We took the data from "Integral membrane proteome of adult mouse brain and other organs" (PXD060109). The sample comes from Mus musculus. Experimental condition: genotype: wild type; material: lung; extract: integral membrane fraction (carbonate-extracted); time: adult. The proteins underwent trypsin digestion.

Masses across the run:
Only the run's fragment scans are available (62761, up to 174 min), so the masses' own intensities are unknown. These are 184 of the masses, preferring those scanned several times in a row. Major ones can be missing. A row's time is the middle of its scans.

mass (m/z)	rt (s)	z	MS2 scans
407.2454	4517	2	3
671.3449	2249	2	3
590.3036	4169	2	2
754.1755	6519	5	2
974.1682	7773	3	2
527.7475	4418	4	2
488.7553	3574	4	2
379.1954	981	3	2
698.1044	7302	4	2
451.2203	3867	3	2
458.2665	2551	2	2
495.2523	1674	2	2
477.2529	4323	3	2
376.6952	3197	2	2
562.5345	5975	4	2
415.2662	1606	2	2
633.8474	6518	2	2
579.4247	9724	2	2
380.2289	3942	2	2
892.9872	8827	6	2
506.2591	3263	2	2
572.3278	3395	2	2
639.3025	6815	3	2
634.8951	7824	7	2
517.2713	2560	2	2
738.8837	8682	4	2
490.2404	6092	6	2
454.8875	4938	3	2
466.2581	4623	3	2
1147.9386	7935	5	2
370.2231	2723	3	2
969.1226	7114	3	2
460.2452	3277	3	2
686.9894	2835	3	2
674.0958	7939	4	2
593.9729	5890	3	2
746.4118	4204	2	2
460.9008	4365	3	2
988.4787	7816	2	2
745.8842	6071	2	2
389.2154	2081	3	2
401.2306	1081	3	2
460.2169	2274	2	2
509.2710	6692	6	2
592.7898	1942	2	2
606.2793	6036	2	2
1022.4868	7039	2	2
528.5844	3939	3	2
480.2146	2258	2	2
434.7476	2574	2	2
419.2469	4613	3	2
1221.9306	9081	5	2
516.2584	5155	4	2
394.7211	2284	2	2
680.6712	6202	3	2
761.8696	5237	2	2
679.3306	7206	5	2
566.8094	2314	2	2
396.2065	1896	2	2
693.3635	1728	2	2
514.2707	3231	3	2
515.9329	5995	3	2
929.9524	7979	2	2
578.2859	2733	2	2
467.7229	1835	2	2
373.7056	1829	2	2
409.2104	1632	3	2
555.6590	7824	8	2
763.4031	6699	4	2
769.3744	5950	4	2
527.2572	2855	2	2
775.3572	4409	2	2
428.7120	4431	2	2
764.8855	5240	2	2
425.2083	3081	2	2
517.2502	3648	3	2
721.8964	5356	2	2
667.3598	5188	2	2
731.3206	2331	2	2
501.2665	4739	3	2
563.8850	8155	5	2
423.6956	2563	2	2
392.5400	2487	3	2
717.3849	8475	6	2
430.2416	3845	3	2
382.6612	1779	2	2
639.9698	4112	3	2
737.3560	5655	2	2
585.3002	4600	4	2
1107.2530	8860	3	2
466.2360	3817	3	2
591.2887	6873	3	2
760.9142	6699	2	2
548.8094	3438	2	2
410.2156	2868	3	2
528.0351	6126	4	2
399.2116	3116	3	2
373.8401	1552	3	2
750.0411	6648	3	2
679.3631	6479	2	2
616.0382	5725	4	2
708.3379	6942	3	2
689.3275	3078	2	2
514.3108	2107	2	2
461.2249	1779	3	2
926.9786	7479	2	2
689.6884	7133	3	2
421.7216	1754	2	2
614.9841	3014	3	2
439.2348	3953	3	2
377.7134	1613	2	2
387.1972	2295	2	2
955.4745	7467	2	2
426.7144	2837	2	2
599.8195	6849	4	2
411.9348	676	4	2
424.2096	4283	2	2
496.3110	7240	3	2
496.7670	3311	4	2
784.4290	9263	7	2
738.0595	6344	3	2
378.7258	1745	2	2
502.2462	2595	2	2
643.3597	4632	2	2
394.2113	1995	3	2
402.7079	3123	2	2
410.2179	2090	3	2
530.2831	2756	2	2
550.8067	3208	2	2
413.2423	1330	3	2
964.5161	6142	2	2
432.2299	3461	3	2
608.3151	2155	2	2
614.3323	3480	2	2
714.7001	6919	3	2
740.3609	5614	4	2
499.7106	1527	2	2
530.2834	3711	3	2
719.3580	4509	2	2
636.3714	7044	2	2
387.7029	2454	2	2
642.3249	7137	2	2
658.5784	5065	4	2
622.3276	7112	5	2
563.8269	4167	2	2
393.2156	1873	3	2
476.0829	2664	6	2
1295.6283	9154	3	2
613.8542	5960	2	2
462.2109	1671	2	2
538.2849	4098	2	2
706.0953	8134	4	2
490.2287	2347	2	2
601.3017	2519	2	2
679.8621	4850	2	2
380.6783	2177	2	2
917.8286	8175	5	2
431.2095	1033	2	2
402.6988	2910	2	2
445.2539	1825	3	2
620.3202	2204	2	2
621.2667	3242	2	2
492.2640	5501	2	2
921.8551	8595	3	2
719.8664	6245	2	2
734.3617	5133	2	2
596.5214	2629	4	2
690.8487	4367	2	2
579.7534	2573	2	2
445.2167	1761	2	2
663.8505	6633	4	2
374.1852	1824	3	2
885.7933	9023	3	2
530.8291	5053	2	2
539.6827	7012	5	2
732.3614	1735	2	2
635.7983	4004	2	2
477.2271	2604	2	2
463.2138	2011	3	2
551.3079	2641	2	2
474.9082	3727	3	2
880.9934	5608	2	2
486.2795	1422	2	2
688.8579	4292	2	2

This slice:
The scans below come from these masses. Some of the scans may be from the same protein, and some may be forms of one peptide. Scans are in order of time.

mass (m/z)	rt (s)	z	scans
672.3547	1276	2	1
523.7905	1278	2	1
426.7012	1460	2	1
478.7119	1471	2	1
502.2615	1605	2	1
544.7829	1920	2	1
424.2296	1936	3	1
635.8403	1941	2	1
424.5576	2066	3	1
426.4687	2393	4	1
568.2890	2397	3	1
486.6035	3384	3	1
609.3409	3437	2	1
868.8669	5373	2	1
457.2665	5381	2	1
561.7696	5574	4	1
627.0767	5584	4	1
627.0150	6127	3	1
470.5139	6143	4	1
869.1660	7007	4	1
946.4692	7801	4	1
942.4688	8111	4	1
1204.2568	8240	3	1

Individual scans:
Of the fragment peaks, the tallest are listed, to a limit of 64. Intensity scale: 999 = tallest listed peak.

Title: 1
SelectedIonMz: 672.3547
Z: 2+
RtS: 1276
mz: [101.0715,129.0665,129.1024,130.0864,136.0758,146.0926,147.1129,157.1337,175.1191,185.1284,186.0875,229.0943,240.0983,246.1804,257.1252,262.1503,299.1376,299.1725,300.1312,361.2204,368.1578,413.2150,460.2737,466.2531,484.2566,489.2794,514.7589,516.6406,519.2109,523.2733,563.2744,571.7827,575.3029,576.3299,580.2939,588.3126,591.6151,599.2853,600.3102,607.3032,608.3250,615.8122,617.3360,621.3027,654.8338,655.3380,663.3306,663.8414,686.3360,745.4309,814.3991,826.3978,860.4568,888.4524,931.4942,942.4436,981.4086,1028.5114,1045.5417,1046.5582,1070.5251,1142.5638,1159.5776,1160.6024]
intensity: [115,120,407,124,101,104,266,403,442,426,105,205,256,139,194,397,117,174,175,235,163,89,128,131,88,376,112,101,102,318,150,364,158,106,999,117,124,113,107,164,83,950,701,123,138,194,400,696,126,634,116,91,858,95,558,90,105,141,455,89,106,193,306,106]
Assignment: LANNADKQQVSR
Conf.: confident, 99%
Also possible: nothing close
Source protein: Transmembrane and coiled-coil domains protein 2 (Tmcc2, Q80W04)
Marked peaks: 175.1191 y1, 262.1503 y2, 361.2204 y3, 489.2794 y4, 617.3360 y5, 745.4309 y6, 860.4568 y7, 931.4942 y8, 466.2531 y8 2+, 1045.5417 y9, 523.2733 y9 2+, 1159.5776 y10, 580.2939 y10 2+, 615.8122 y11 2+, 185.1284 b2, 299.1725 b3, 413.2150 b4, 484.2566 b5, 599.2853 b6, 600.3102 y5-NH3, 1028.5114 y9-NH3, 514.7589 y9-NH3 2+, 1142.5638 y10-NH3, 571.7827 y10-NH3 2+, 607.3032 y11-NH3 2+, 157.1337 a2, 663.8414 precursor-NH3 2+, 186.0875 int(AN), 229.0943 int(NN), 257.1252 int(QQ), 300.1312 int(ANN), 101.0715 imm(Q)

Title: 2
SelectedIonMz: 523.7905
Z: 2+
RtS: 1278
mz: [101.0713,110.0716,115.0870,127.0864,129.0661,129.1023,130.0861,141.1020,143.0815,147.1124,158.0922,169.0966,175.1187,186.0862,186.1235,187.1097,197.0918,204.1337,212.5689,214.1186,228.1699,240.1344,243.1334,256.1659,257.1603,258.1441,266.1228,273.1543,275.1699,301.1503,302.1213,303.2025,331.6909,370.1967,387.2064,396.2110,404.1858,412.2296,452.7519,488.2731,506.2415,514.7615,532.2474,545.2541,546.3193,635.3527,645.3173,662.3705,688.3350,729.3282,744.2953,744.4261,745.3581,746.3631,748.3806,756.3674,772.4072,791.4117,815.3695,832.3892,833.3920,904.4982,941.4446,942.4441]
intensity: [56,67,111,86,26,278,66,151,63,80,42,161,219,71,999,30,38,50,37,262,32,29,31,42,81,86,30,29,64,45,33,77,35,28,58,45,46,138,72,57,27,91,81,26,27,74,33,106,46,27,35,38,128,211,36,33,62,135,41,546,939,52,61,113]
Assignment: AAIEHLHQK
Conf.: confident, 99%
Also possible: nothing close
Source protein: Transmembrane and coiled-coil domains protein 2 (Tmcc2, Q80W04)
Marked peaks: 147.1124 y1, 275.1699 y2, 412.2296 y3, 662.3705 y5, 331.6909 y5 2+, 791.4117 y6, 396.2110 y6 2+, 904.4982 y7, 452.7519 y7 2+, 488.2731 y8 2+, 143.0815 b2, 256.1659 b3, 635.3527 b6, 772.4072 b7, 129.1023 y1-H2O, 130.0861 y1-NH3, 257.1603 y2-H2O, 258.1441 y2-NH3, 387.2064 y6-H2O 2+, 115.0870 a2, 228.1699 a3, 101.0713 imm(Q), 110.0716 imm(H)
Probable second peptide in the scan: NVSGGVQNDR [z=2] - 175.1187 y1, 214.1186 b2, 301.1503 b3, 404.1858 y3, 532.2474 y4, 688.3350 y6, 745.3581 y7, 756.3674 b8, 832.3892 y8

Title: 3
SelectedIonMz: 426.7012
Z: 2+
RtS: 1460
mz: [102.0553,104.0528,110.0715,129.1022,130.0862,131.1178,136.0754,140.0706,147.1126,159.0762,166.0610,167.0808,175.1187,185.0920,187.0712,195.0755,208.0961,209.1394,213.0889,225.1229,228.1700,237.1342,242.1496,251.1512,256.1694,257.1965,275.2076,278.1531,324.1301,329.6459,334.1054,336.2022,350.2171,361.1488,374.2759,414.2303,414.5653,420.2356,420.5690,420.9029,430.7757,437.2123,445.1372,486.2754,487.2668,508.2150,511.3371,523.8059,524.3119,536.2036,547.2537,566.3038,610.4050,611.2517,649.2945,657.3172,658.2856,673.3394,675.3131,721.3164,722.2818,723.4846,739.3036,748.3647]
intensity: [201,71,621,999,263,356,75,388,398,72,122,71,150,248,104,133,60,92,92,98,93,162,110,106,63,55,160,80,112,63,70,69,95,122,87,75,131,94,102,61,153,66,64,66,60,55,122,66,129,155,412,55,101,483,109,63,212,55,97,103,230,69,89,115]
Assignment: LQGEM[+15.9949]MK
Conf.: fairly confident, 90%
Also possible: LQGEMM[+15.9949]K - doubtful, 5%
The fragments leave the site open.
Source protein: Vesicle-associated membrane protein-associated protein A (Vapa, Q9WV55)
Marked peaks (first sequence): 147.1126 y1, 278.1531 y2, 611.2517 y5, 739.3036 y6, 242.1496 b2, 129.1022 y1-H2O, 130.0862 y1-NH3, 547.2537 y5-CH4SO, 675.3131 y6-CH4SO, 722.2818 y6-NH3, 225.1229 b2-NH3, 334.1054 int(GEM[+15.9949]), 102.0553 imm(E), 104.0528 imm(M)
Probable second peptide in the scan: ETGEHLVHVKK [z=3] - 275.2076 y2, 374.2759 y3, 511.3371 y4, 610.4050 y5, 723.4846 y6

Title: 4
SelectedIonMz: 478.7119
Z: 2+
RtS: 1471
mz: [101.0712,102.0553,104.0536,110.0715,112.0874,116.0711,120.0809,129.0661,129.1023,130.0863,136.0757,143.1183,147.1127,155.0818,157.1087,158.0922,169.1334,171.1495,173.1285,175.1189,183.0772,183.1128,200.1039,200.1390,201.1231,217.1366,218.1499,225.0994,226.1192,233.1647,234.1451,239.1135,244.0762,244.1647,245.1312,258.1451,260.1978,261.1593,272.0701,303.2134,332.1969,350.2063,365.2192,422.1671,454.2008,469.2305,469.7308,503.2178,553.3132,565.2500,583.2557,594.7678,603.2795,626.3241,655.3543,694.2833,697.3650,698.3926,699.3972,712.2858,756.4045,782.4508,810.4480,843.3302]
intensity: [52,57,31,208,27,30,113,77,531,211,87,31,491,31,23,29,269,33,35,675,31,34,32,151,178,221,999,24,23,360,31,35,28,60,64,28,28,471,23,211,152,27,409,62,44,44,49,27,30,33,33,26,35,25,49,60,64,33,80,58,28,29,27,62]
Assignment: LMEEC[+47.9847]KR
Conf.: fairly confident, 90%
Also possible: nothing close
Source protein: Vesicle-associated membrane protein-associated protein A (Vapa, Q9WV55)
Marked peaks: 175.1189 y1, 303.2134 y2, 454.2008 y3, 583.2557 y4, 712.2858 y5, 843.3302 y6, 422.1671 y6 2+, 245.1312 b2, 503.2178 b4, 157.1087 y1-H2O, 158.0922 y1-NH3, 565.2500 y4-H2O, 694.2833 y5-H2O, 217.1366 a2, 102.0553 imm(E), 104.0536 imm(M), 112.0874 imm(R-NH3)

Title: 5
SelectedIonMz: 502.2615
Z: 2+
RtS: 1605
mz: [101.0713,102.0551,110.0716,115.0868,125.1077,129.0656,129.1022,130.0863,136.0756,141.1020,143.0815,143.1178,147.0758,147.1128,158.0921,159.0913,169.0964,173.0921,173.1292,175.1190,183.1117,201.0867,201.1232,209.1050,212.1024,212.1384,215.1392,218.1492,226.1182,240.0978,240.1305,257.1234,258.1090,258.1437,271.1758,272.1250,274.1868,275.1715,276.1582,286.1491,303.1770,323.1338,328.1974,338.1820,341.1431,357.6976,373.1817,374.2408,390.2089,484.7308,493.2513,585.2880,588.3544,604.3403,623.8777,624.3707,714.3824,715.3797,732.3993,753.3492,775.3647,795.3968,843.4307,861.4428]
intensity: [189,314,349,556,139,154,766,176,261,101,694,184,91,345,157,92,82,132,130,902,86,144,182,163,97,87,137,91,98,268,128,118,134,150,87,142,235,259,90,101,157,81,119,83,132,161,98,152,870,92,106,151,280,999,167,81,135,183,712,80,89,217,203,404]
Assignment: AAEQTLSQR
Conf.: confident, 99%
Also possible: nothing close
Source protein: Voltage-gated chloride channel TMC4 (Tmc4, Q7TQ65)
Marked peaks: 175.1190 y1, 303.1770 y2, 390.2089 y3, 604.3403 y5, 732.3993 y6, 861.4428 y7, 143.0815 b2, 272.1250 b3, 158.0921 y1-NH3, 286.1491 y2-NH3, 373.1817 y3-NH3, 714.3824 y6-H2O, 715.3797 y6-NH3, 357.6976 y6-H2O 2+, 843.4307 y7-H2O, 115.0868 a2, 493.2513 precursor-H2O 2+, 173.0921 int(AE-CO), 173.1292 int(LS-CO), 183.1117 int(LS-H2O), 201.0867 int(AE), 201.1232 int(LS), 215.1392 int(TL), 240.0978 int(EQ-H2O), 258.1090 int(EQ), 101.0713 imm(Q), 102.0551 imm(E)

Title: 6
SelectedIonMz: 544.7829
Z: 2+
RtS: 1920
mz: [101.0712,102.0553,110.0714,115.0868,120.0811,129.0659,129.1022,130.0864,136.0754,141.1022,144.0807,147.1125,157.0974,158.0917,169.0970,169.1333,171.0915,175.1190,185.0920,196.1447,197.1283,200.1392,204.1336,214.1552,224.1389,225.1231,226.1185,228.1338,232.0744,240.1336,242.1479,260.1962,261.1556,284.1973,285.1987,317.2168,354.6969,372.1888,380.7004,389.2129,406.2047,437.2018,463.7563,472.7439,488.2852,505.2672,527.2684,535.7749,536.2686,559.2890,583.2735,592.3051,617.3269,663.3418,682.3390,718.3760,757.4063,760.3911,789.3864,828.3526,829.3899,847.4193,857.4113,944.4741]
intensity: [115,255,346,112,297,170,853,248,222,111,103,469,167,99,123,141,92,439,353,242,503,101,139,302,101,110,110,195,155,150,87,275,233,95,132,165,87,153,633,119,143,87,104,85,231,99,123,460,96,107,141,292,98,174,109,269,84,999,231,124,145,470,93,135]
Assignment: QIETEVQNK
Conf.: confident, 99%
Also possible: nothing close
Source protein: Voltage-gated chloride channel TMC4 (Tmc4, Q7TQ65)
Marked peaks: 147.1125 y1, 261.1556 y2, 389.2129 y3, 488.2852 y4, 617.3269 y5, 718.3760 y6, 847.4193 y7, 242.1479 b2, 129.1022 y1-H2O, 130.0864 y1-NH3, 372.1888 y3-NH3, 829.3899 y7-H2O, 224.1389 b2-H2O, 225.1231 b2-NH3, 583.2735 b5-H2O, 682.3390 b6-H2O, 101.0712 a1, 214.1552 a2, 535.7749 precursor-H2O 2+, 536.2686 precursor-NH3 2+, 102.0553 imm(E)

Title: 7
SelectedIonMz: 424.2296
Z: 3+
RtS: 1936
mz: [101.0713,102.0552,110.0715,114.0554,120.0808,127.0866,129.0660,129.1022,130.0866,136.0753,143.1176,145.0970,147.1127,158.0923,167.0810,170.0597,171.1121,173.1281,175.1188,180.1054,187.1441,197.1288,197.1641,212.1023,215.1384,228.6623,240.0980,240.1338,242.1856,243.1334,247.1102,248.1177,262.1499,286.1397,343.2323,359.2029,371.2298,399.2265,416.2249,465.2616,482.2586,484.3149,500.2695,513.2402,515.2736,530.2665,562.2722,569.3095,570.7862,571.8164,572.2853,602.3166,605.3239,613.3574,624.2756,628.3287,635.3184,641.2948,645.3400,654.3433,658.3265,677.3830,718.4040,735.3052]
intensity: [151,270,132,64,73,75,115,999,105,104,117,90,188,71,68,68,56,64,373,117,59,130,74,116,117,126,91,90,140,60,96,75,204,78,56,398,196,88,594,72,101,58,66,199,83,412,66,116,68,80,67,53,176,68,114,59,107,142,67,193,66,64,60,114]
Assignment: LKEIEQNGPSR
Conf.: confident, 98%
Also possible: nothing close
Source protein: Transmembrane and coiled-coil domains protein 2 (Tmcc2, Q80W04)
Marked peaks: 175.1188 y1, 262.1499 y2, 359.2029 y3, 180.1054 y3 2+, 416.2249 y4, 530.2665 y5, 658.3265 y6, 242.1856 b2, 371.2298 b3, 484.3149 b4, 613.3574 b5, 158.0923 y1-NH3, 513.2402 y5-NH3, 641.2948 y6-NH3, 570.7862 y10-NH3 2+, 343.2323 a3, 500.2695 int(KEIE), 101.0713 imm(Q), 102.0552 imm(E)

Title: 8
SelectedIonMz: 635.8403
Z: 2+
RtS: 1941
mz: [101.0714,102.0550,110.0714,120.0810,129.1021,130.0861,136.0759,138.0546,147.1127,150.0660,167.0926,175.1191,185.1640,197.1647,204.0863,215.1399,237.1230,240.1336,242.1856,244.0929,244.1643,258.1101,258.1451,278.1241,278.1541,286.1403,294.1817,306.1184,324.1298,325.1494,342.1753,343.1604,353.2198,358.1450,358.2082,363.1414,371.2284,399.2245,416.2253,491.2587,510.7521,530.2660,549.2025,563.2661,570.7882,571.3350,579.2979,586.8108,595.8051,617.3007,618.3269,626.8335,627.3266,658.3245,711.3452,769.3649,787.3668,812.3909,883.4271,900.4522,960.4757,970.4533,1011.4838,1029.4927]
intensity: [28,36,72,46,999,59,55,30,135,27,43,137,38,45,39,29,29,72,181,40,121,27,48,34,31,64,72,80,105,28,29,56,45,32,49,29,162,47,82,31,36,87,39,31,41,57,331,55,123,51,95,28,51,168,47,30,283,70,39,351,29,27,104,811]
Same neutral mass as scan 7, in a different charge state and at about the same time. Shared peaks include that scan's b2, b3, y1, y4, y5 and y6.
Assignment: LKEIEQNGPSR
Conf.: confident, 99%
Also possible: nothing close
Source protein: Transmembrane and coiled-coil domains protein 2 (Tmcc2, Q80W04)
Marked peaks: 175.1191 y1, 416.2253 y4, 530.2660 y5, 658.3245 y6, 787.3668 y7, 900.4522 y8, 1029.4927 y9, 579.2979 y10 2+, 242.1856 b2, 371.2284 b3, 342.1753 y3-NH3, 883.4271 y8-NH3, 1011.4838 y9-H2O, 570.7882 y10-NH3 2+, 353.2198 b3-H2O, 626.8335 precursor-H2O 2+, 627.3266 precursor-NH3 2+, 240.1336 int(KE-H2O), 258.1101 int(EQ), 258.1451 int(KE), 101.0714 imm(Q), 102.0550 imm(E)

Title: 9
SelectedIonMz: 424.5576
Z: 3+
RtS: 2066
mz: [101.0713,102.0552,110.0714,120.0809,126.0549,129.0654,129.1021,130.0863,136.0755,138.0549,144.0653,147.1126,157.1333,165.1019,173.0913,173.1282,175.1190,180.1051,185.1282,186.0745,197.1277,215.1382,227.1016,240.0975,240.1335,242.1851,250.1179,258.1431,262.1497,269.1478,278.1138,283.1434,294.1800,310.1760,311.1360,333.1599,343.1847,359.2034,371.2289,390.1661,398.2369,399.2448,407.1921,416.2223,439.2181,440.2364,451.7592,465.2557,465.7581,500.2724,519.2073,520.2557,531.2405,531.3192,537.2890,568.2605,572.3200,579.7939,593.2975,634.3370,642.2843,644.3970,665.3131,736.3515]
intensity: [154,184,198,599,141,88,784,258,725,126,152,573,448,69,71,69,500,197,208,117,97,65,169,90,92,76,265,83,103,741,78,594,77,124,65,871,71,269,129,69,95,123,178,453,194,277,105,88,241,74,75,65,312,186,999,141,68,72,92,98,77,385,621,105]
Against scan 7, the neutral mass is about 0.98 Da heavier. Recurring here: that scan's b2, b3, y1, y2, y3, y3 2+ and y4.
Assignment: LKEIEQN[+0.9840]GPSR
Conf.: fairly confident, 85%
Also possible: nothing close
Source protein: Transmembrane and coiled-coil domains protein 2 (Tmcc2, Q80W04)
Marked peaks: 175.1190 y1, 262.1497 y2, 359.2034 y3, 180.1051 y3 2+, 416.2223 y4, 579.7939 y10 2+, 242.1851 b2, 371.2289 b3, 642.2843 y6-NH3, 101.0713 imm(Q), 102.0552 imm(E)

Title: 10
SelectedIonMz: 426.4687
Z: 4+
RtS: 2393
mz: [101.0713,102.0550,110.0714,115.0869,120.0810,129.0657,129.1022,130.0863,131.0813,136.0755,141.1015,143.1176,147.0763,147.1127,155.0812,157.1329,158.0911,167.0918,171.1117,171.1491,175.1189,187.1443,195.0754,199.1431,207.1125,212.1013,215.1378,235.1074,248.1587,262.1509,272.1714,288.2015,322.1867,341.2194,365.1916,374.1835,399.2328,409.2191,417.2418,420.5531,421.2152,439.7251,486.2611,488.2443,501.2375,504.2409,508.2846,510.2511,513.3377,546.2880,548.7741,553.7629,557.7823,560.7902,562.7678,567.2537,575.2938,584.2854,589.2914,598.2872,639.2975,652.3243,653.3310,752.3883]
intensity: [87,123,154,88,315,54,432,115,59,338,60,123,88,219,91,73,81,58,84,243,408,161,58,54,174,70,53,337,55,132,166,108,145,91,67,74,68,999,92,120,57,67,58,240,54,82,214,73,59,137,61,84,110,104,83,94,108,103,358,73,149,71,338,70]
Assignment: VAH[+57.0215]SDKPGSTSAVSFR
Conf.: tentative, 60%
Also possible: [+57.0215]-VAHSDKPGSTSAVSFR - doubtful, 25%
The fragments leave the site open.
Source protein: Vesicle-associated membrane protein-associated protein A (Vapa, Q9WV55)
Marked peaks (first sequence): 175.1189 y1, 322.1867 y2, 409.2191 y3, 508.2846 y4, 171.1117 b2, 365.1916 b3, 567.2537 b5, 562.7678 b11 2+, 598.2872 b12 2+, 510.2511 b15 3+, 158.0911 y1-NH3, 553.7629 b11-H2O 2+, 143.1176 a2, 110.0714 imm(H), 120.0810 imm(F)

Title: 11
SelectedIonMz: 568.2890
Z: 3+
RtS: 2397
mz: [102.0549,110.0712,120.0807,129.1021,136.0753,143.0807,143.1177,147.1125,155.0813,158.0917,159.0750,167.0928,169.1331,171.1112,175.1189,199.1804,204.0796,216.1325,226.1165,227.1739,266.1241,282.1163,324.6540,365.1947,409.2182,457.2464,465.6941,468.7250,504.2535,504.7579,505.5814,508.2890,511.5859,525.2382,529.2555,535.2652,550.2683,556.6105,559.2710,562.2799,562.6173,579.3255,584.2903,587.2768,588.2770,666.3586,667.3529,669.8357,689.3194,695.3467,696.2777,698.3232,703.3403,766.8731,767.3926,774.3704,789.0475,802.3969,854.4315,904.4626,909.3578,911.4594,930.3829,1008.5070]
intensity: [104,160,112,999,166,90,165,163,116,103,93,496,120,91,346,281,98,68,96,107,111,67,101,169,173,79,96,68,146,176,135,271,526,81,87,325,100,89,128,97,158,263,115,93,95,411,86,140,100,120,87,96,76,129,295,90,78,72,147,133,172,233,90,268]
Assignment: VAH[+57.0215]SDKPGSTSAVSFR
Conf.: fairly confident, 85%
Also possible: nothing close
Source protein: Vesicle-associated membrane protein-associated protein A (Vapa, Q9WV55)
Marked peaks: 175.1189 y1, 409.2182 y3, 508.2890 y4, 579.3255 y5, 666.3586 y6, 767.3926 y7, 854.4315 y8, 911.4594 y9, 1008.5070 y10, 504.7579 y10 2+, 669.8357 y13 2+, 766.8731 y14 2+, 511.5859 y14 3+, 802.3969 y15 2+, 535.2652 y15 3+, 171.1112 b2, 365.1947 b3, 695.3467 b6, 468.7250 b9 2+, 158.0917 y1-NH3, 143.1177 a2, 667.3529 a6, 562.2799 precursor-H2O 3+, 562.6173 precursor-NH3 3+, 525.2382 int(H[+57.0215]SDK), 110.0712 imm(H), 120.0807 imm(F)

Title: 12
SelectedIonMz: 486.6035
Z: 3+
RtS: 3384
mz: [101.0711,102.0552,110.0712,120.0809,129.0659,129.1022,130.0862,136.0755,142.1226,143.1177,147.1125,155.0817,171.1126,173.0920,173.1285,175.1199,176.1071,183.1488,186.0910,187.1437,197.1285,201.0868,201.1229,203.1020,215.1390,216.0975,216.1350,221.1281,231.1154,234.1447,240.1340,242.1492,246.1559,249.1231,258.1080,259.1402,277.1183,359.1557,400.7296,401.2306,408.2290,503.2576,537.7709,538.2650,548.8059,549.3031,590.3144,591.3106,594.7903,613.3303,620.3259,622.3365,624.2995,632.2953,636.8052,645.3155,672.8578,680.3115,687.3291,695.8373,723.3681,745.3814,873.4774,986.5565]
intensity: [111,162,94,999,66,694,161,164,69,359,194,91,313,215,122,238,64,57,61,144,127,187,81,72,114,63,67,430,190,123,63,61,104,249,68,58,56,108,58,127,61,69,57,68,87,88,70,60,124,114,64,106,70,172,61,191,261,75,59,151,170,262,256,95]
Assignment: ITEQIKIEQEAR
Conf.: confident, 99%
Also possible: nothing close
Source protein: Transmembrane and coiled-coil domains protein 2 (Tmcc2, Q80W04)
Marked peaks: 175.1199 y1, 246.1559 y2, 503.2576 y4, 632.2953 y5, 745.3814 y6, 873.4774 y7, 986.5565 y8, 622.3365 y10 2+, 672.8578 y11 2+, 215.1390 b2, 548.8059 y9-H2O 2+, 549.3031 y9-NH3 2+, 613.3303 y10-H2O 2+, 197.1285 b2-H2O, 187.1437 a2, 359.1557 int(TEQ), 101.0711 imm(Q), 102.0552 imm(E)

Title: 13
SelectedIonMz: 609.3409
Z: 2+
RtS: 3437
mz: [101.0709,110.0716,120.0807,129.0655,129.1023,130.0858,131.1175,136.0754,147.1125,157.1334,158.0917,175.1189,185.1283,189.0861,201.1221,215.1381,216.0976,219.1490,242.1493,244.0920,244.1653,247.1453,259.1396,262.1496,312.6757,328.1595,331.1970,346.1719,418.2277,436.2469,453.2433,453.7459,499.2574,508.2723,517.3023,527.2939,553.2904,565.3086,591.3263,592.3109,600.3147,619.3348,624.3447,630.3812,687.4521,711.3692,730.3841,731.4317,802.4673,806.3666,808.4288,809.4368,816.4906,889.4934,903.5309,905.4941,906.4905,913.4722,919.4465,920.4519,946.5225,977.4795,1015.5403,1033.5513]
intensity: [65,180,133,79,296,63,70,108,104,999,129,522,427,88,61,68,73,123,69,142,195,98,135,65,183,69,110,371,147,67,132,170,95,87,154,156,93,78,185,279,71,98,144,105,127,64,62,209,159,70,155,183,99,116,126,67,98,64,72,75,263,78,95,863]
Assignment: ALSGSATLVSSPK
Conf.: confident, 99%
Also possible: nothing close
Source protein: Transmembrane and coiled-coil domains protein 2 (Tmcc2, Q80W04)
Marked peaks: 147.1125 y1, 244.1653 y2, 331.1970 y3, 418.2277 y4, 517.3023 y5, 630.3812 y6, 731.4317 y7, 802.4673 y8, 889.4934 y9, 946.5225 y10, 1033.5513 y11, 185.1283 b2, 129.1023 y1-H2O, 130.0858 y1-NH3, 436.2469 y9-H2O 2+, 1015.5403 y11-H2O, 508.2723 y11-H2O 2+, 565.3086 y12-NH3 2+, 157.1334 a2, 201.1221 int(LS), 215.1381 int(TL), 216.0976 int(GSA)
Probable second peptide in the scan: KYQEQELPPSPPSAPR [z=3] - 175.1189 y1, 527.2939 y5, 624.3447 y6, 806.3666 b6, 808.4288 y8, 919.4465 b7

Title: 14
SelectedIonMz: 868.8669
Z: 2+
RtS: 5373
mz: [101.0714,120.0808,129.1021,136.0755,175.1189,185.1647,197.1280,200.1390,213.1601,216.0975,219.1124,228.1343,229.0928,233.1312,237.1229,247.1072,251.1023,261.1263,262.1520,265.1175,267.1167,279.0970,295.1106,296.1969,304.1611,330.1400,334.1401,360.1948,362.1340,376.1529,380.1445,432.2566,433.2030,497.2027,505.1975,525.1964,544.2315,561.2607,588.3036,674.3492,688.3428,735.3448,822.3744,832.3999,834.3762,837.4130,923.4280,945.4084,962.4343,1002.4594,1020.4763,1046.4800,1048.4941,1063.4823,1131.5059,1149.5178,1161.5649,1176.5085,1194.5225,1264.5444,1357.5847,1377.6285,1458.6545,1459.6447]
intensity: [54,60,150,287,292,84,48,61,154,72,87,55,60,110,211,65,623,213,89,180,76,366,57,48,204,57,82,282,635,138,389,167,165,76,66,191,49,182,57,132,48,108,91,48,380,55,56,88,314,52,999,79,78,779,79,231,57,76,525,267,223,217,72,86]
Assignment: DYTYMTQC[+57.0215]LQEER
Conf.: confident, 99%
Also possible: nothing close
Source protein: Transmembrane and coiled-coil domains protein 2 (Tmcc2, Q80W04)
Marked peaks: 175.1189 y1, 304.1611 y2, 433.2030 y3, 561.2607 y4, 674.3492 y5, 834.3762 y6, 962.4343 y7, 1063.4823 y8, 1194.5225 y9, 1357.5847 y10, 279.0970 b2, 380.1445 b3, 544.2315 y4-NH3, 945.4084 y7-NH3, 1176.5085 y9-H2O, 362.1340 b3-H2O, 525.1964 b4-H2O, 251.1023 a2, 237.1229 int(YT-CO), 247.1072 int(YT-H2O), 265.1175 int(YT), 267.1167 int(YM-CO), 295.1106 int(YM), 497.2027 int(TYMT), 101.0714 imm(Q), 136.0755 imm(Y)

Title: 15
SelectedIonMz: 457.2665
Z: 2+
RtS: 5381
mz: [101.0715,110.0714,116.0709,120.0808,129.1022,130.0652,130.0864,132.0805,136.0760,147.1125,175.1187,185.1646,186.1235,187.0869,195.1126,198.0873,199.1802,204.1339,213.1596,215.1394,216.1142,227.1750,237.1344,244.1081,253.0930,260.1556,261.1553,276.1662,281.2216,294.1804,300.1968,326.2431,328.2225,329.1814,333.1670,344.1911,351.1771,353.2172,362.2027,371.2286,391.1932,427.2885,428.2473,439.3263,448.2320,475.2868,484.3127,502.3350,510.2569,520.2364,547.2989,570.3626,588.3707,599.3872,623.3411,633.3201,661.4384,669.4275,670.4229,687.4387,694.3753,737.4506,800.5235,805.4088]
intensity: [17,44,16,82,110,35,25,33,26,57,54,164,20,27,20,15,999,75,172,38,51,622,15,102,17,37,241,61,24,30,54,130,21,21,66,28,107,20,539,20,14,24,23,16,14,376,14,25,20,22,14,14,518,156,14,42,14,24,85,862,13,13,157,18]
Assignment: GWAPTILR
Conf.: fairly confident, 90%
Also possible: nothing close
Source protein: Mitochondrial glutathione transporter SLC25A40 (Slc25a40, Q8BGP6)
Marked peaks: 175.1187 y1, 502.3350 y4, 599.3872 y5, 300.1968 y5 2+, 670.4229 y6, 244.1081 b2, 216.1142 a2
Probable second peptide in the scan: HVNPVQALSEFK [z=3] - 147.1125 y1, 237.1344 b2, 294.1804 y2, 351.1771 b3, 448.2320 b4, 510.2569 y4, 547.2989 b5, 623.3411 y5, 694.3753 y6

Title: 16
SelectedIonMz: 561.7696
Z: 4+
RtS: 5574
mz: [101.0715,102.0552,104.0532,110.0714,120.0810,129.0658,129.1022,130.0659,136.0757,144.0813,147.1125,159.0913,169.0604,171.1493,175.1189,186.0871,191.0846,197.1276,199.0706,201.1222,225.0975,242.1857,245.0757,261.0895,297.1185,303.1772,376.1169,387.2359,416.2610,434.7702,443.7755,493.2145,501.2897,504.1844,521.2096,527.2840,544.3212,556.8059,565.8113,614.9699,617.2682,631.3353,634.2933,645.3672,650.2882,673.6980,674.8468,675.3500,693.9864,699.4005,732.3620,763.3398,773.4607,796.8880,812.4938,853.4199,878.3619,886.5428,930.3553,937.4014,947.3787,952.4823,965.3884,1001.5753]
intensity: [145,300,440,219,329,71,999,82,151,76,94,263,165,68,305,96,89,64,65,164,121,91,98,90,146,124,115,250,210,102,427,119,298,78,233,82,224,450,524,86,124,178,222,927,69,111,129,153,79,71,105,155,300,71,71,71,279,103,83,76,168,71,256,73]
Assignment: EGQSHLEDSMEDLKTQLQR
Conf.: confident, 99%
Also possible: nothing close
Source protein: Transmembrane and coiled-coil domains protein 2 (Tmcc2, Q80W04)
Marked peaks: 175.1189 y1, 303.1772 y2, 416.2610 y3, 544.3212 y4, 645.3672 y5, 773.4607 y6, 387.2359 y6 2+, 886.5428 y7, 443.7755 y7 2+, 1001.5753 y8, 501.2897 y8 2+, 565.8113 y9 2+, 631.3353 y10 2+, 674.8468 y11 2+, 732.3620 y12 2+, 796.8880 y13 2+, 853.4199 y14 2+, 614.9699 y15 3+, 434.7702 y7-H2O 2+, 556.8059 y9-H2O 2+, 169.0604 b2-H2O, 297.1185 b3-H2O, 521.2096 b5-H2O, 634.2933 b6-H2O, 763.3398 b7-H2O, 878.3619 b8-H2O, 965.3884 b9-H2O, 102.0552 a1, 186.0871 int(GQ), 225.0975 int(SH), 242.1857 int(LK), 245.0757 int(ED), 261.0895 int(ME), 376.1169 int(MED), 101.0715 imm(Q), 104.0532 imm(M), 110.0714 imm(H), 675.3500 y11 2+ 13C

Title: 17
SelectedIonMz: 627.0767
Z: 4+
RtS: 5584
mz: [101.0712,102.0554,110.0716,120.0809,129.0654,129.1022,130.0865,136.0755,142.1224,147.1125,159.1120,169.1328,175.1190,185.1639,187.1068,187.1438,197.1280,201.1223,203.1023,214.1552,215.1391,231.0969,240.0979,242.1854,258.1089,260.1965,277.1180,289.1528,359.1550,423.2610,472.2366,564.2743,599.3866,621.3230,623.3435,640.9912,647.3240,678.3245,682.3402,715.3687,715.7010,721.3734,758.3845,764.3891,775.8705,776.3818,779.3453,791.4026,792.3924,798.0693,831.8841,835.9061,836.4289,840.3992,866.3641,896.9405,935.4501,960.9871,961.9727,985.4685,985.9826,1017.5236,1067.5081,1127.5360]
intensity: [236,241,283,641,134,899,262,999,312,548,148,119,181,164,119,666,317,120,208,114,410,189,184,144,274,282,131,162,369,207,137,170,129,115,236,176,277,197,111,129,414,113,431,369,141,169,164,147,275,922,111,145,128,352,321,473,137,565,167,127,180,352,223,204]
Assignment: ITEQIKIEQEARDDNVAEYLK
Conf.: confident, 99%
Also possible: nothing close
Source protein: Transmembrane and coiled-coil domains protein 2 (Tmcc2, Q80W04)
Marked peaks: 147.1125 y1, 260.1965 y2, 423.2610 y3, 623.3435 y5, 647.3240 y11 2+, 775.8705 y13 2+, 840.3992 y14 2+, 896.9405 y15 2+, 960.9871 y16 2+, 640.9912 y16 3+, 1017.5236 y17 2+, 721.3734 y18 3+, 764.3891 y19 3+, 798.0693 y20 3+, 215.1391 b2, 472.2366 b4, 129.1022 y1-H2O, 130.0865 y1-NH3, 242.1854 y2-H2O, 831.8841 y14-NH3 2+, 197.1280 b2-H2O, 187.1438 a2, 203.1023 int(TE-CO), 231.0969 int(TE), 240.0979 int(EQ-H2O), 258.1089 int(EQ), 359.1550 int(TEQ), 101.0712 imm(Q), 102.0554 imm(E), 136.0755 imm(Y)

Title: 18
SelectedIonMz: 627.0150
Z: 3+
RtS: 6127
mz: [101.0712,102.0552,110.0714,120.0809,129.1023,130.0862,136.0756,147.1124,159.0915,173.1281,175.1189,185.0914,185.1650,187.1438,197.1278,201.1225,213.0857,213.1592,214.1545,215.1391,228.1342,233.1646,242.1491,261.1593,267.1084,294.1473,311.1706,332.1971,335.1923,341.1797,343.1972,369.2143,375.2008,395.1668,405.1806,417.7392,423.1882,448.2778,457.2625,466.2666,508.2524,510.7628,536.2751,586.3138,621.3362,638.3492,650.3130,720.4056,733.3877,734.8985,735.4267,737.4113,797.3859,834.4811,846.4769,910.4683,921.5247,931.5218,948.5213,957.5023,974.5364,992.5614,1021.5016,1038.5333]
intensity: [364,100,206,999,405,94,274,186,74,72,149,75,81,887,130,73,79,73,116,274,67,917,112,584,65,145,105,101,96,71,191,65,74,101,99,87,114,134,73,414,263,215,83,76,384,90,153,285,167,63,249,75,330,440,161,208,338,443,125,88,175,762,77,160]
Assignment: HEQILVLDPPSDLKFK
Conf.: confident, 99%
Also possible: nothing close
Source protein: Vesicle-associated membrane protein-associated protein A (Vapa, Q9WV55)
Marked peaks: 147.1124 y1, 737.4113 y6, 369.2143 y6 2+, 834.4811 y7, 417.7392 y7 2+, 931.5218 y8, 466.2666 y8 2+, 267.1084 b2, 395.1668 b3, 508.2524 b4, 621.3362 b5, 311.1706 b5 2+, 720.4056 b6, 948.5213 b8, 129.1023 y1-H2O, 130.0862 y1-NH3, 457.2625 y8-H2O 2+, 638.3492 int(PPSDLK), 101.0712 imm(Q), 102.0552 imm(E), 110.0714 imm(H), 120.0809 imm(F)
Probable second peptide in the scan: FLASVSTVLTSK [z=2] - 261.1593 b2, 332.1971 b3, 335.1923 y3, 448.2778 y4, 735.4267 y7, 921.5247 y9, 992.5614 y10

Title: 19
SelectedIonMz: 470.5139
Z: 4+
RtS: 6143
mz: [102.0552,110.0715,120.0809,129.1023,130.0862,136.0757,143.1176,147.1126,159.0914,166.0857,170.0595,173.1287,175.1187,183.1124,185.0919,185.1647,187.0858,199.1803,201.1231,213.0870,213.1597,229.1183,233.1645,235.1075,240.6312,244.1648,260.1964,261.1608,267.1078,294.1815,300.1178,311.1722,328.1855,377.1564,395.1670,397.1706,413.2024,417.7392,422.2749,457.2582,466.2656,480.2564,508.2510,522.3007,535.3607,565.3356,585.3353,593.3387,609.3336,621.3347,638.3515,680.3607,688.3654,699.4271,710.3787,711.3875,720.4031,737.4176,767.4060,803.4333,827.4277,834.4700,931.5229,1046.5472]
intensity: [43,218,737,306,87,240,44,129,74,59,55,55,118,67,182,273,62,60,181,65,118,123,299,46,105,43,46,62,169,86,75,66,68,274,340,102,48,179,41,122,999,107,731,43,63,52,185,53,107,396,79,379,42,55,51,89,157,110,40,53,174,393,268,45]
Same neutral mass as scan 18, in a different charge state and at about the same time. Recurring here: that scan's b5 2+, b6, y1, y6, y7, y7 2+, y8 and y8 2+.
Assignment: HEQILVLDPPSDLKFK
Conf.: confident, 99%
Also possible: nothing close
Source protein: Vesicle-associated membrane protein-associated protein A (Vapa, Q9WV55)
Marked peaks: 147.1126 y1, 294.1815 y2, 422.2749 y3, 535.3607 y4, 737.4176 y6, 834.4700 y7, 417.7392 y7 2+, 931.5229 y8, 466.2656 y8 2+, 1046.5472 y9, 267.1078 b2, 395.1670 b3, 508.2510 b4, 621.3347 b5, 311.1722 b5 2+, 720.4031 b6, 129.1023 y1-H2O, 130.0862 y1-NH3, 457.2582 y8-H2O 2+, 377.1564 b3-H2O, 480.2564 a4, 593.3387 a5, 185.0919 int(PS), 185.1647 int(LV-CO), 201.1231 int(LD-CO), 213.0870 int(DP), 213.1597 int(LV), 229.1183 int(LD), 300.1178 int(PSD), 328.1855 int(VLD), 397.1706 int(DPPS), 413.2024 int(PSDL), 638.3515 int(PPSDLK), 688.3654 int(PSDLKF), 102.0552 imm(E), 110.0715 imm(H), 120.0809 imm(F)

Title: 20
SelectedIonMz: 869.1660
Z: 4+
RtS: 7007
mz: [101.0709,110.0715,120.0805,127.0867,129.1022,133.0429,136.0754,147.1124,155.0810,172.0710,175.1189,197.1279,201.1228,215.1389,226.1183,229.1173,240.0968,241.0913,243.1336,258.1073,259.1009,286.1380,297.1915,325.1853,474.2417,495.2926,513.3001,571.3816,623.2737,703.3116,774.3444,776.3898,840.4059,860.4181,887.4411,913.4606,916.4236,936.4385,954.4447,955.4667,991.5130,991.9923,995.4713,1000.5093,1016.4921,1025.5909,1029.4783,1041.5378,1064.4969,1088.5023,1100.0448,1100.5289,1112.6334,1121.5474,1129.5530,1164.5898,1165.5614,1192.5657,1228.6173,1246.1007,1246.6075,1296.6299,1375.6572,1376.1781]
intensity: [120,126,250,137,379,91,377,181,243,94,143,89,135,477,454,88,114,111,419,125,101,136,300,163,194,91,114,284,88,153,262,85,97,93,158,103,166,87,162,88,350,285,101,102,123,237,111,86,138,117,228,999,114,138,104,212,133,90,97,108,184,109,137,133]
Assignment: LEEQLNDLTELHQNEM[+15.9949]TNLKQELASMEEK
Conf.: fairly confident, 90%
Also possible: nothing close
Source protein: Transmembrane and coiled-coil domains protein 2 (Tmcc2, Q80W04)
Marked peaks: 147.1124 y1, 623.2737 y5, 936.4385 y8, 1064.4969 y9, 1192.5657 y10, 1088.5023 y18 2+, 840.4059 y21 3+, 916.4236 y23 3+, 954.4447 y24 3+, 243.1336 b2, 955.4667 b8, 129.1022 y1-H2O, 215.1389 a2, 101.0709 imm(Q), 110.0715 imm(H)

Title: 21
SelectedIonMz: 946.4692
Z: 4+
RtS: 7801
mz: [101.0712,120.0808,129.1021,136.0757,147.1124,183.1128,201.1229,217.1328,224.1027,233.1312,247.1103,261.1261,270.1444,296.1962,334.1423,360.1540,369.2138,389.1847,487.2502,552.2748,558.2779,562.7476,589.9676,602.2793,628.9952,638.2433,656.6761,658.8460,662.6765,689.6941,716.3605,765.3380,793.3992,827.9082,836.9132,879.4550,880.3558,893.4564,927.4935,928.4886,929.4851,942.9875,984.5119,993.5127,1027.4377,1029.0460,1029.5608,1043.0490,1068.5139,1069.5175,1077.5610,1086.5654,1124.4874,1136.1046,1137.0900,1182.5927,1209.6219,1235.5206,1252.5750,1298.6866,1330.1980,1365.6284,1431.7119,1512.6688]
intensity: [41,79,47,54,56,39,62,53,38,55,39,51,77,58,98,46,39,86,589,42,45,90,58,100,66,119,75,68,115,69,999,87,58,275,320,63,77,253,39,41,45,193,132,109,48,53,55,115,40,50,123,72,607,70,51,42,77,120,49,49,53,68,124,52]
Assignment: RYC[+57.0215]VRPNSGIIDPGSIVTVSVM[+15.9949]LQPFDYDPNEK
Conf.: confident, 99%
Also possible: nothing close
Source protein: Vesicle-associated membrane protein-associated protein A (Vapa, Q9WV55)
Marked peaks: 147.1124 y1, 487.2502 y4, 602.2793 y5, 765.3380 y6, 1027.4377 y8, 1124.4874 y9, 562.7476 y9 2+, 1365.6284 y11, 1512.6688 y12, 658.8460 b11 2+, 1431.7119 b12, 716.3605 b12 2+, 793.3992 b14 2+, 836.9132 b15 2+, 558.2779 b15 3+, 893.4564 b16 2+, 942.9875 b17 2+, 628.9952 b17 3+, 993.5127 b18 2+, 662.6765 b18 3+, 1043.0490 b19 2+, 1086.5654 b20 2+, 1136.1046 b21 2+, 1209.6219 b22 2+, 1330.1980 b24 2+, 129.1021 y1-H2O, 1235.5206 y10-NH3, 1298.6866 b11-H2O, 827.9082 b15-H2O 2+, 984.5119 b18-H2O 2+, 1077.5610 b20-H2O 2+, 183.1128 int(SI-H2O), 201.1229 int(SI), 233.1312 int(M[+15.9949]L-CO), 247.1103 int(VM[+15.9949]), 261.1261 int(M[+15.9949]L), 334.1423 int(SVM[+15.9949]), 360.1540 int(PFD), 389.1847 int(M[+15.9949]LQ), 638.2433 int(PFDYD), 101.0712 imm(Q), 120.0808 imm(F), 136.0757 imm(Y)

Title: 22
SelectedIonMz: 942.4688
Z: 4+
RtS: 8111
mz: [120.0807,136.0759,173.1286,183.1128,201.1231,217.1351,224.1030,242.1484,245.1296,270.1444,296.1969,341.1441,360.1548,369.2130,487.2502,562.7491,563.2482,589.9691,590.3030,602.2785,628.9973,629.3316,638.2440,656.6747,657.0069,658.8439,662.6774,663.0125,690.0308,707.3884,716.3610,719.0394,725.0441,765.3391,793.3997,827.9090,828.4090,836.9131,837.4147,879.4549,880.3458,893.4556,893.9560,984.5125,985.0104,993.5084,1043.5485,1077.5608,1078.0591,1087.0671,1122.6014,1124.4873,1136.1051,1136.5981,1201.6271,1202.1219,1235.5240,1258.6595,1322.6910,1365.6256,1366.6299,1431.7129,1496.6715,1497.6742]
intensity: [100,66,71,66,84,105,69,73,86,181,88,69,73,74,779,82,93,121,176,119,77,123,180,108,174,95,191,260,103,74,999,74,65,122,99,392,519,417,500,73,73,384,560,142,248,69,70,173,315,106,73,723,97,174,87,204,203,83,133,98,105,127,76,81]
Against scan 21, the neutral mass is about 16.00 Da lighter. The peaks in common include that scan's b18 3+, b21 2+, y4, y5, y6, y9, y9 2+ and y11. Moved by the same mass, divided by the ion's charge: that scan's b22 2+ to 1201.6271, y12 to 1496.6715.
Assignment: RYC[+57.0215]VRPNSGIIDPGSIVTVSVMLQPFDYDPNEK
Conf.: fairly confident, 90%
Also possible: nothing close
Source protein: Vesicle-associated membrane protein-associated protein A (Vapa, Q9WV55)
Marked peaks: 487.2502 y4, 602.2785 y5, 765.3391 y6, 1124.4873 y9, 562.7491 y9 2+, 1365.6256 y11, 1496.6715 y12, 658.8439 b11 2+, 1431.7129 b12, 716.3610 b12 2+, 793.3997 b14 2+, 836.9131 b15 2+, 893.4556 b16 2+, 628.9973 b17 3+, 993.5084 b18 2+, 662.6774 b18 3+, 1136.1051 b21 2+, 1201.6271 b22 2+, 1235.5240 y10-NH3, 827.9090 b15-H2O 2+, 828.4090 b15-NH3 2+, 984.5125 b18-H2O 2+, 985.0104 b18-NH3 2+, 1077.5608 b20-H2O 2+, 1078.0591 b20-NH3 2+, 173.1286 int(SI-CO), 183.1128 int(SI-H2O), 201.1231 int(SI), 217.1351 int(ML-CO), 242.1484 int(LQ), 245.1296 int(ML), 341.1441 int(PNE), 360.1548 int(PFD), 638.2440 int(PFDYD), 120.0807 imm(F), 136.0759 imm(Y), 563.2482 y9 2+ 13C, 629.3316 b17 3+ 13C, 663.0125 b18 3+ 13C, 837.4147 b15 2+ 13C, 893.9560 b16 2+ 13C, 1136.5981 b21 2+ 13C, 1202.1219 b22 2+ 13C, 1366.6299 y11 13C, 1497.6742 y12 13C

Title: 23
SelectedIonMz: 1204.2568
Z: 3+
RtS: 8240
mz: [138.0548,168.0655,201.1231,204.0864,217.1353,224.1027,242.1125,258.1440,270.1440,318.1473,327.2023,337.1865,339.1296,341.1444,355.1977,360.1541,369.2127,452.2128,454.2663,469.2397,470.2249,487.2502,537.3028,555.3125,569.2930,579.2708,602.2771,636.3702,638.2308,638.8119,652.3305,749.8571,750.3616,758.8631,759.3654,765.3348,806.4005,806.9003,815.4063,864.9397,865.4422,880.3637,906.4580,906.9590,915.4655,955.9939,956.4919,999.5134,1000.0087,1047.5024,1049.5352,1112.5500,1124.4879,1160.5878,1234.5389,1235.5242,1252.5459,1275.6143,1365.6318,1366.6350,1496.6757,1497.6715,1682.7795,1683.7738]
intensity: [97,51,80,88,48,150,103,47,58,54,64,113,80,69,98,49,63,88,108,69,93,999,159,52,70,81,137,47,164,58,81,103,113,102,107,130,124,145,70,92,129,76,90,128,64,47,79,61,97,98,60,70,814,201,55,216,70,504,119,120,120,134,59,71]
Compared with scan 22, this peptide measures about 156.10 Da lighter. Shared peaks include that scan's y4, y5, y6, y9, y11 and y12. Shifted by that mass, divided by the ion's charge: scan 22's b12 to 1275.6143 (b11 here), b15 2+ to 758.8631 (b14 2+ here), b16 2+ to 815.4063 (b15 2+ here), b18 2+ to 915.4655 (b17 2+ here).
Assignment: YC[+57.0215]VRPNSGIIDPGSIVTVSVMLQPFDYDPNEK
Conf.: confident, 99%
Also possible: nothing close
Source protein: Vesicle-associated membrane protein-associated protein A (Vapa, Q9WV55)
Marked peaks: 487.2502 y4, 602.2771 y5, 765.3348 y6, 880.3637 y7, 1124.4879 y9, 1252.5459 y10, 1365.6318 y11, 1496.6757 y12, 1682.7795 y14, 579.2708 b4, 1047.5024 b9, 1160.5878 b10, 1275.6143 b11, 758.8631 b14 2+, 815.4063 b15 2+, 864.9397 b16 2+, 915.4655 b17 2+, 258.1440 y2-H2O, 469.2397 y4-H2O, 470.2249 y4-NH3, 1234.5389 y10-H2O, 1235.5242 y10-NH3, 749.8571 b14-H2O 2+, 806.4005 b15-H2O 2+, 906.4580 b17-H2O 2+, 955.9939 b18-H2O 2+, 956.4919 b18-NH3 2+, 999.5134 b19-H2O 2+, 1000.0087 b19-NH3 2+, 1049.5352 b20-NH3 2+, 201.1231 int(SI), 224.1027 int(PGS-H2O), 242.1125 int(PGS), 318.1473 int(SVM), 341.1444 int(PNE), 355.1977 int(PGSI), 360.1541 int(PFD), 454.2663 int(PGSIV), 555.3125 int(PGSIVT), 750.3616 b14-H2O 2+ 13C, 759.3654 b14 2+ 13C, 806.9003 b15-H2O 2+ 13C, 865.4422 b16 2+ 13C, 906.9590 b17-H2O 2+ 13C, 1366.6350 y11 13C, 1497.6715 y12 13C, 1683.7738 y14 13C

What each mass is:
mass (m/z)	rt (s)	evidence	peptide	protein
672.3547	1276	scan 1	LANNADKQQVSR	Tmcc2
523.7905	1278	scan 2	AAIEHLHQK	Tmcc2
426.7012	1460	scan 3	LQGEM[+15.9949]MK (site uncertain)	Vapa
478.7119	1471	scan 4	LMEEC[+47.9847]KR	Vapa
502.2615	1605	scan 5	AAEQTLSQR	Tmc4
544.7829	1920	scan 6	QIETEVQNK	Tmc4
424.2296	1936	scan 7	LKEIEQNGPSR	Tmcc2
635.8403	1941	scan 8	LKEIEQNGPSR	Tmcc2
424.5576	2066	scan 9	LKEIEQN[+0.9840]GPSR	Tmcc2
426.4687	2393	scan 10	VAH[+57.0215]SDKPGSTSAVSFR (site uncertain)	Vapa
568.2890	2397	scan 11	VAH[+57.0215]SDKPGSTSAVSFR	Vapa
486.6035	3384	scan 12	ITEQIKIEQEAR	Tmcc2
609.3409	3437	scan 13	ALSGSATLVSSPK	Tmcc2
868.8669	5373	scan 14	DYTYMTQC[+57.0215]LQEER	Tmcc2
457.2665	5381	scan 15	GWAPTILR	Slc25a40
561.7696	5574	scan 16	EGQSHLEDSMEDLKTQLQR	Tmcc2
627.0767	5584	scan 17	ITEQIKIEQEARDDNVAEYLK	Tmcc2
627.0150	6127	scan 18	HEQILVLDPPSDLKFK	Vapa
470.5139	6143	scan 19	HEQILVLDPPSDLKFK	Vapa
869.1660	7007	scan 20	LEEQLNDLTELHQNEM[+15.9949]TNLKQELASMEEK	Tmcc2
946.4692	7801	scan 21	RYC[+57.0215]VRPNSGIIDPGSIVTVSVM[+15.9949]LQPFDYDPNEK	Vapa
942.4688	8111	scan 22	RYC[+57.0215]VRPNSGIIDPGSIVTVSVMLQPFDYDPNEK	Vapa
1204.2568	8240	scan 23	YC[+57.0215]VRPNSGIIDPGSIVTVSVMLQPFDYDPNEK	Vapa

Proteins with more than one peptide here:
- Scans 1, 2, 7, 8, 9, 12, 13, 14, 16, 17 and 20: 9 peptides of Transmembrane and coiled-coil domains protein 2 (Tmcc2, Q80W04). These scans cover residues 284-292, 296-328, 358-368, 457-469, 525-556 and 562-590 of its 706 residues.
- Scans 3, 4, 10, 11, 18, 19, 21, 22 and 23: 6 peptides of Vesicle-associated membrane protein-associated protein A (Vapa, Q9WV55). These scans cover residues 11-26, 58-90, 175-188 and 206-221 of its 249 residues.
- Scans 5 and 6: 2 peptides of Voltage-gated chloride channel TMC4 (Tmc4, Q7TQ65). These scans cover residues 315-323 and 669-677 of its 694 residues.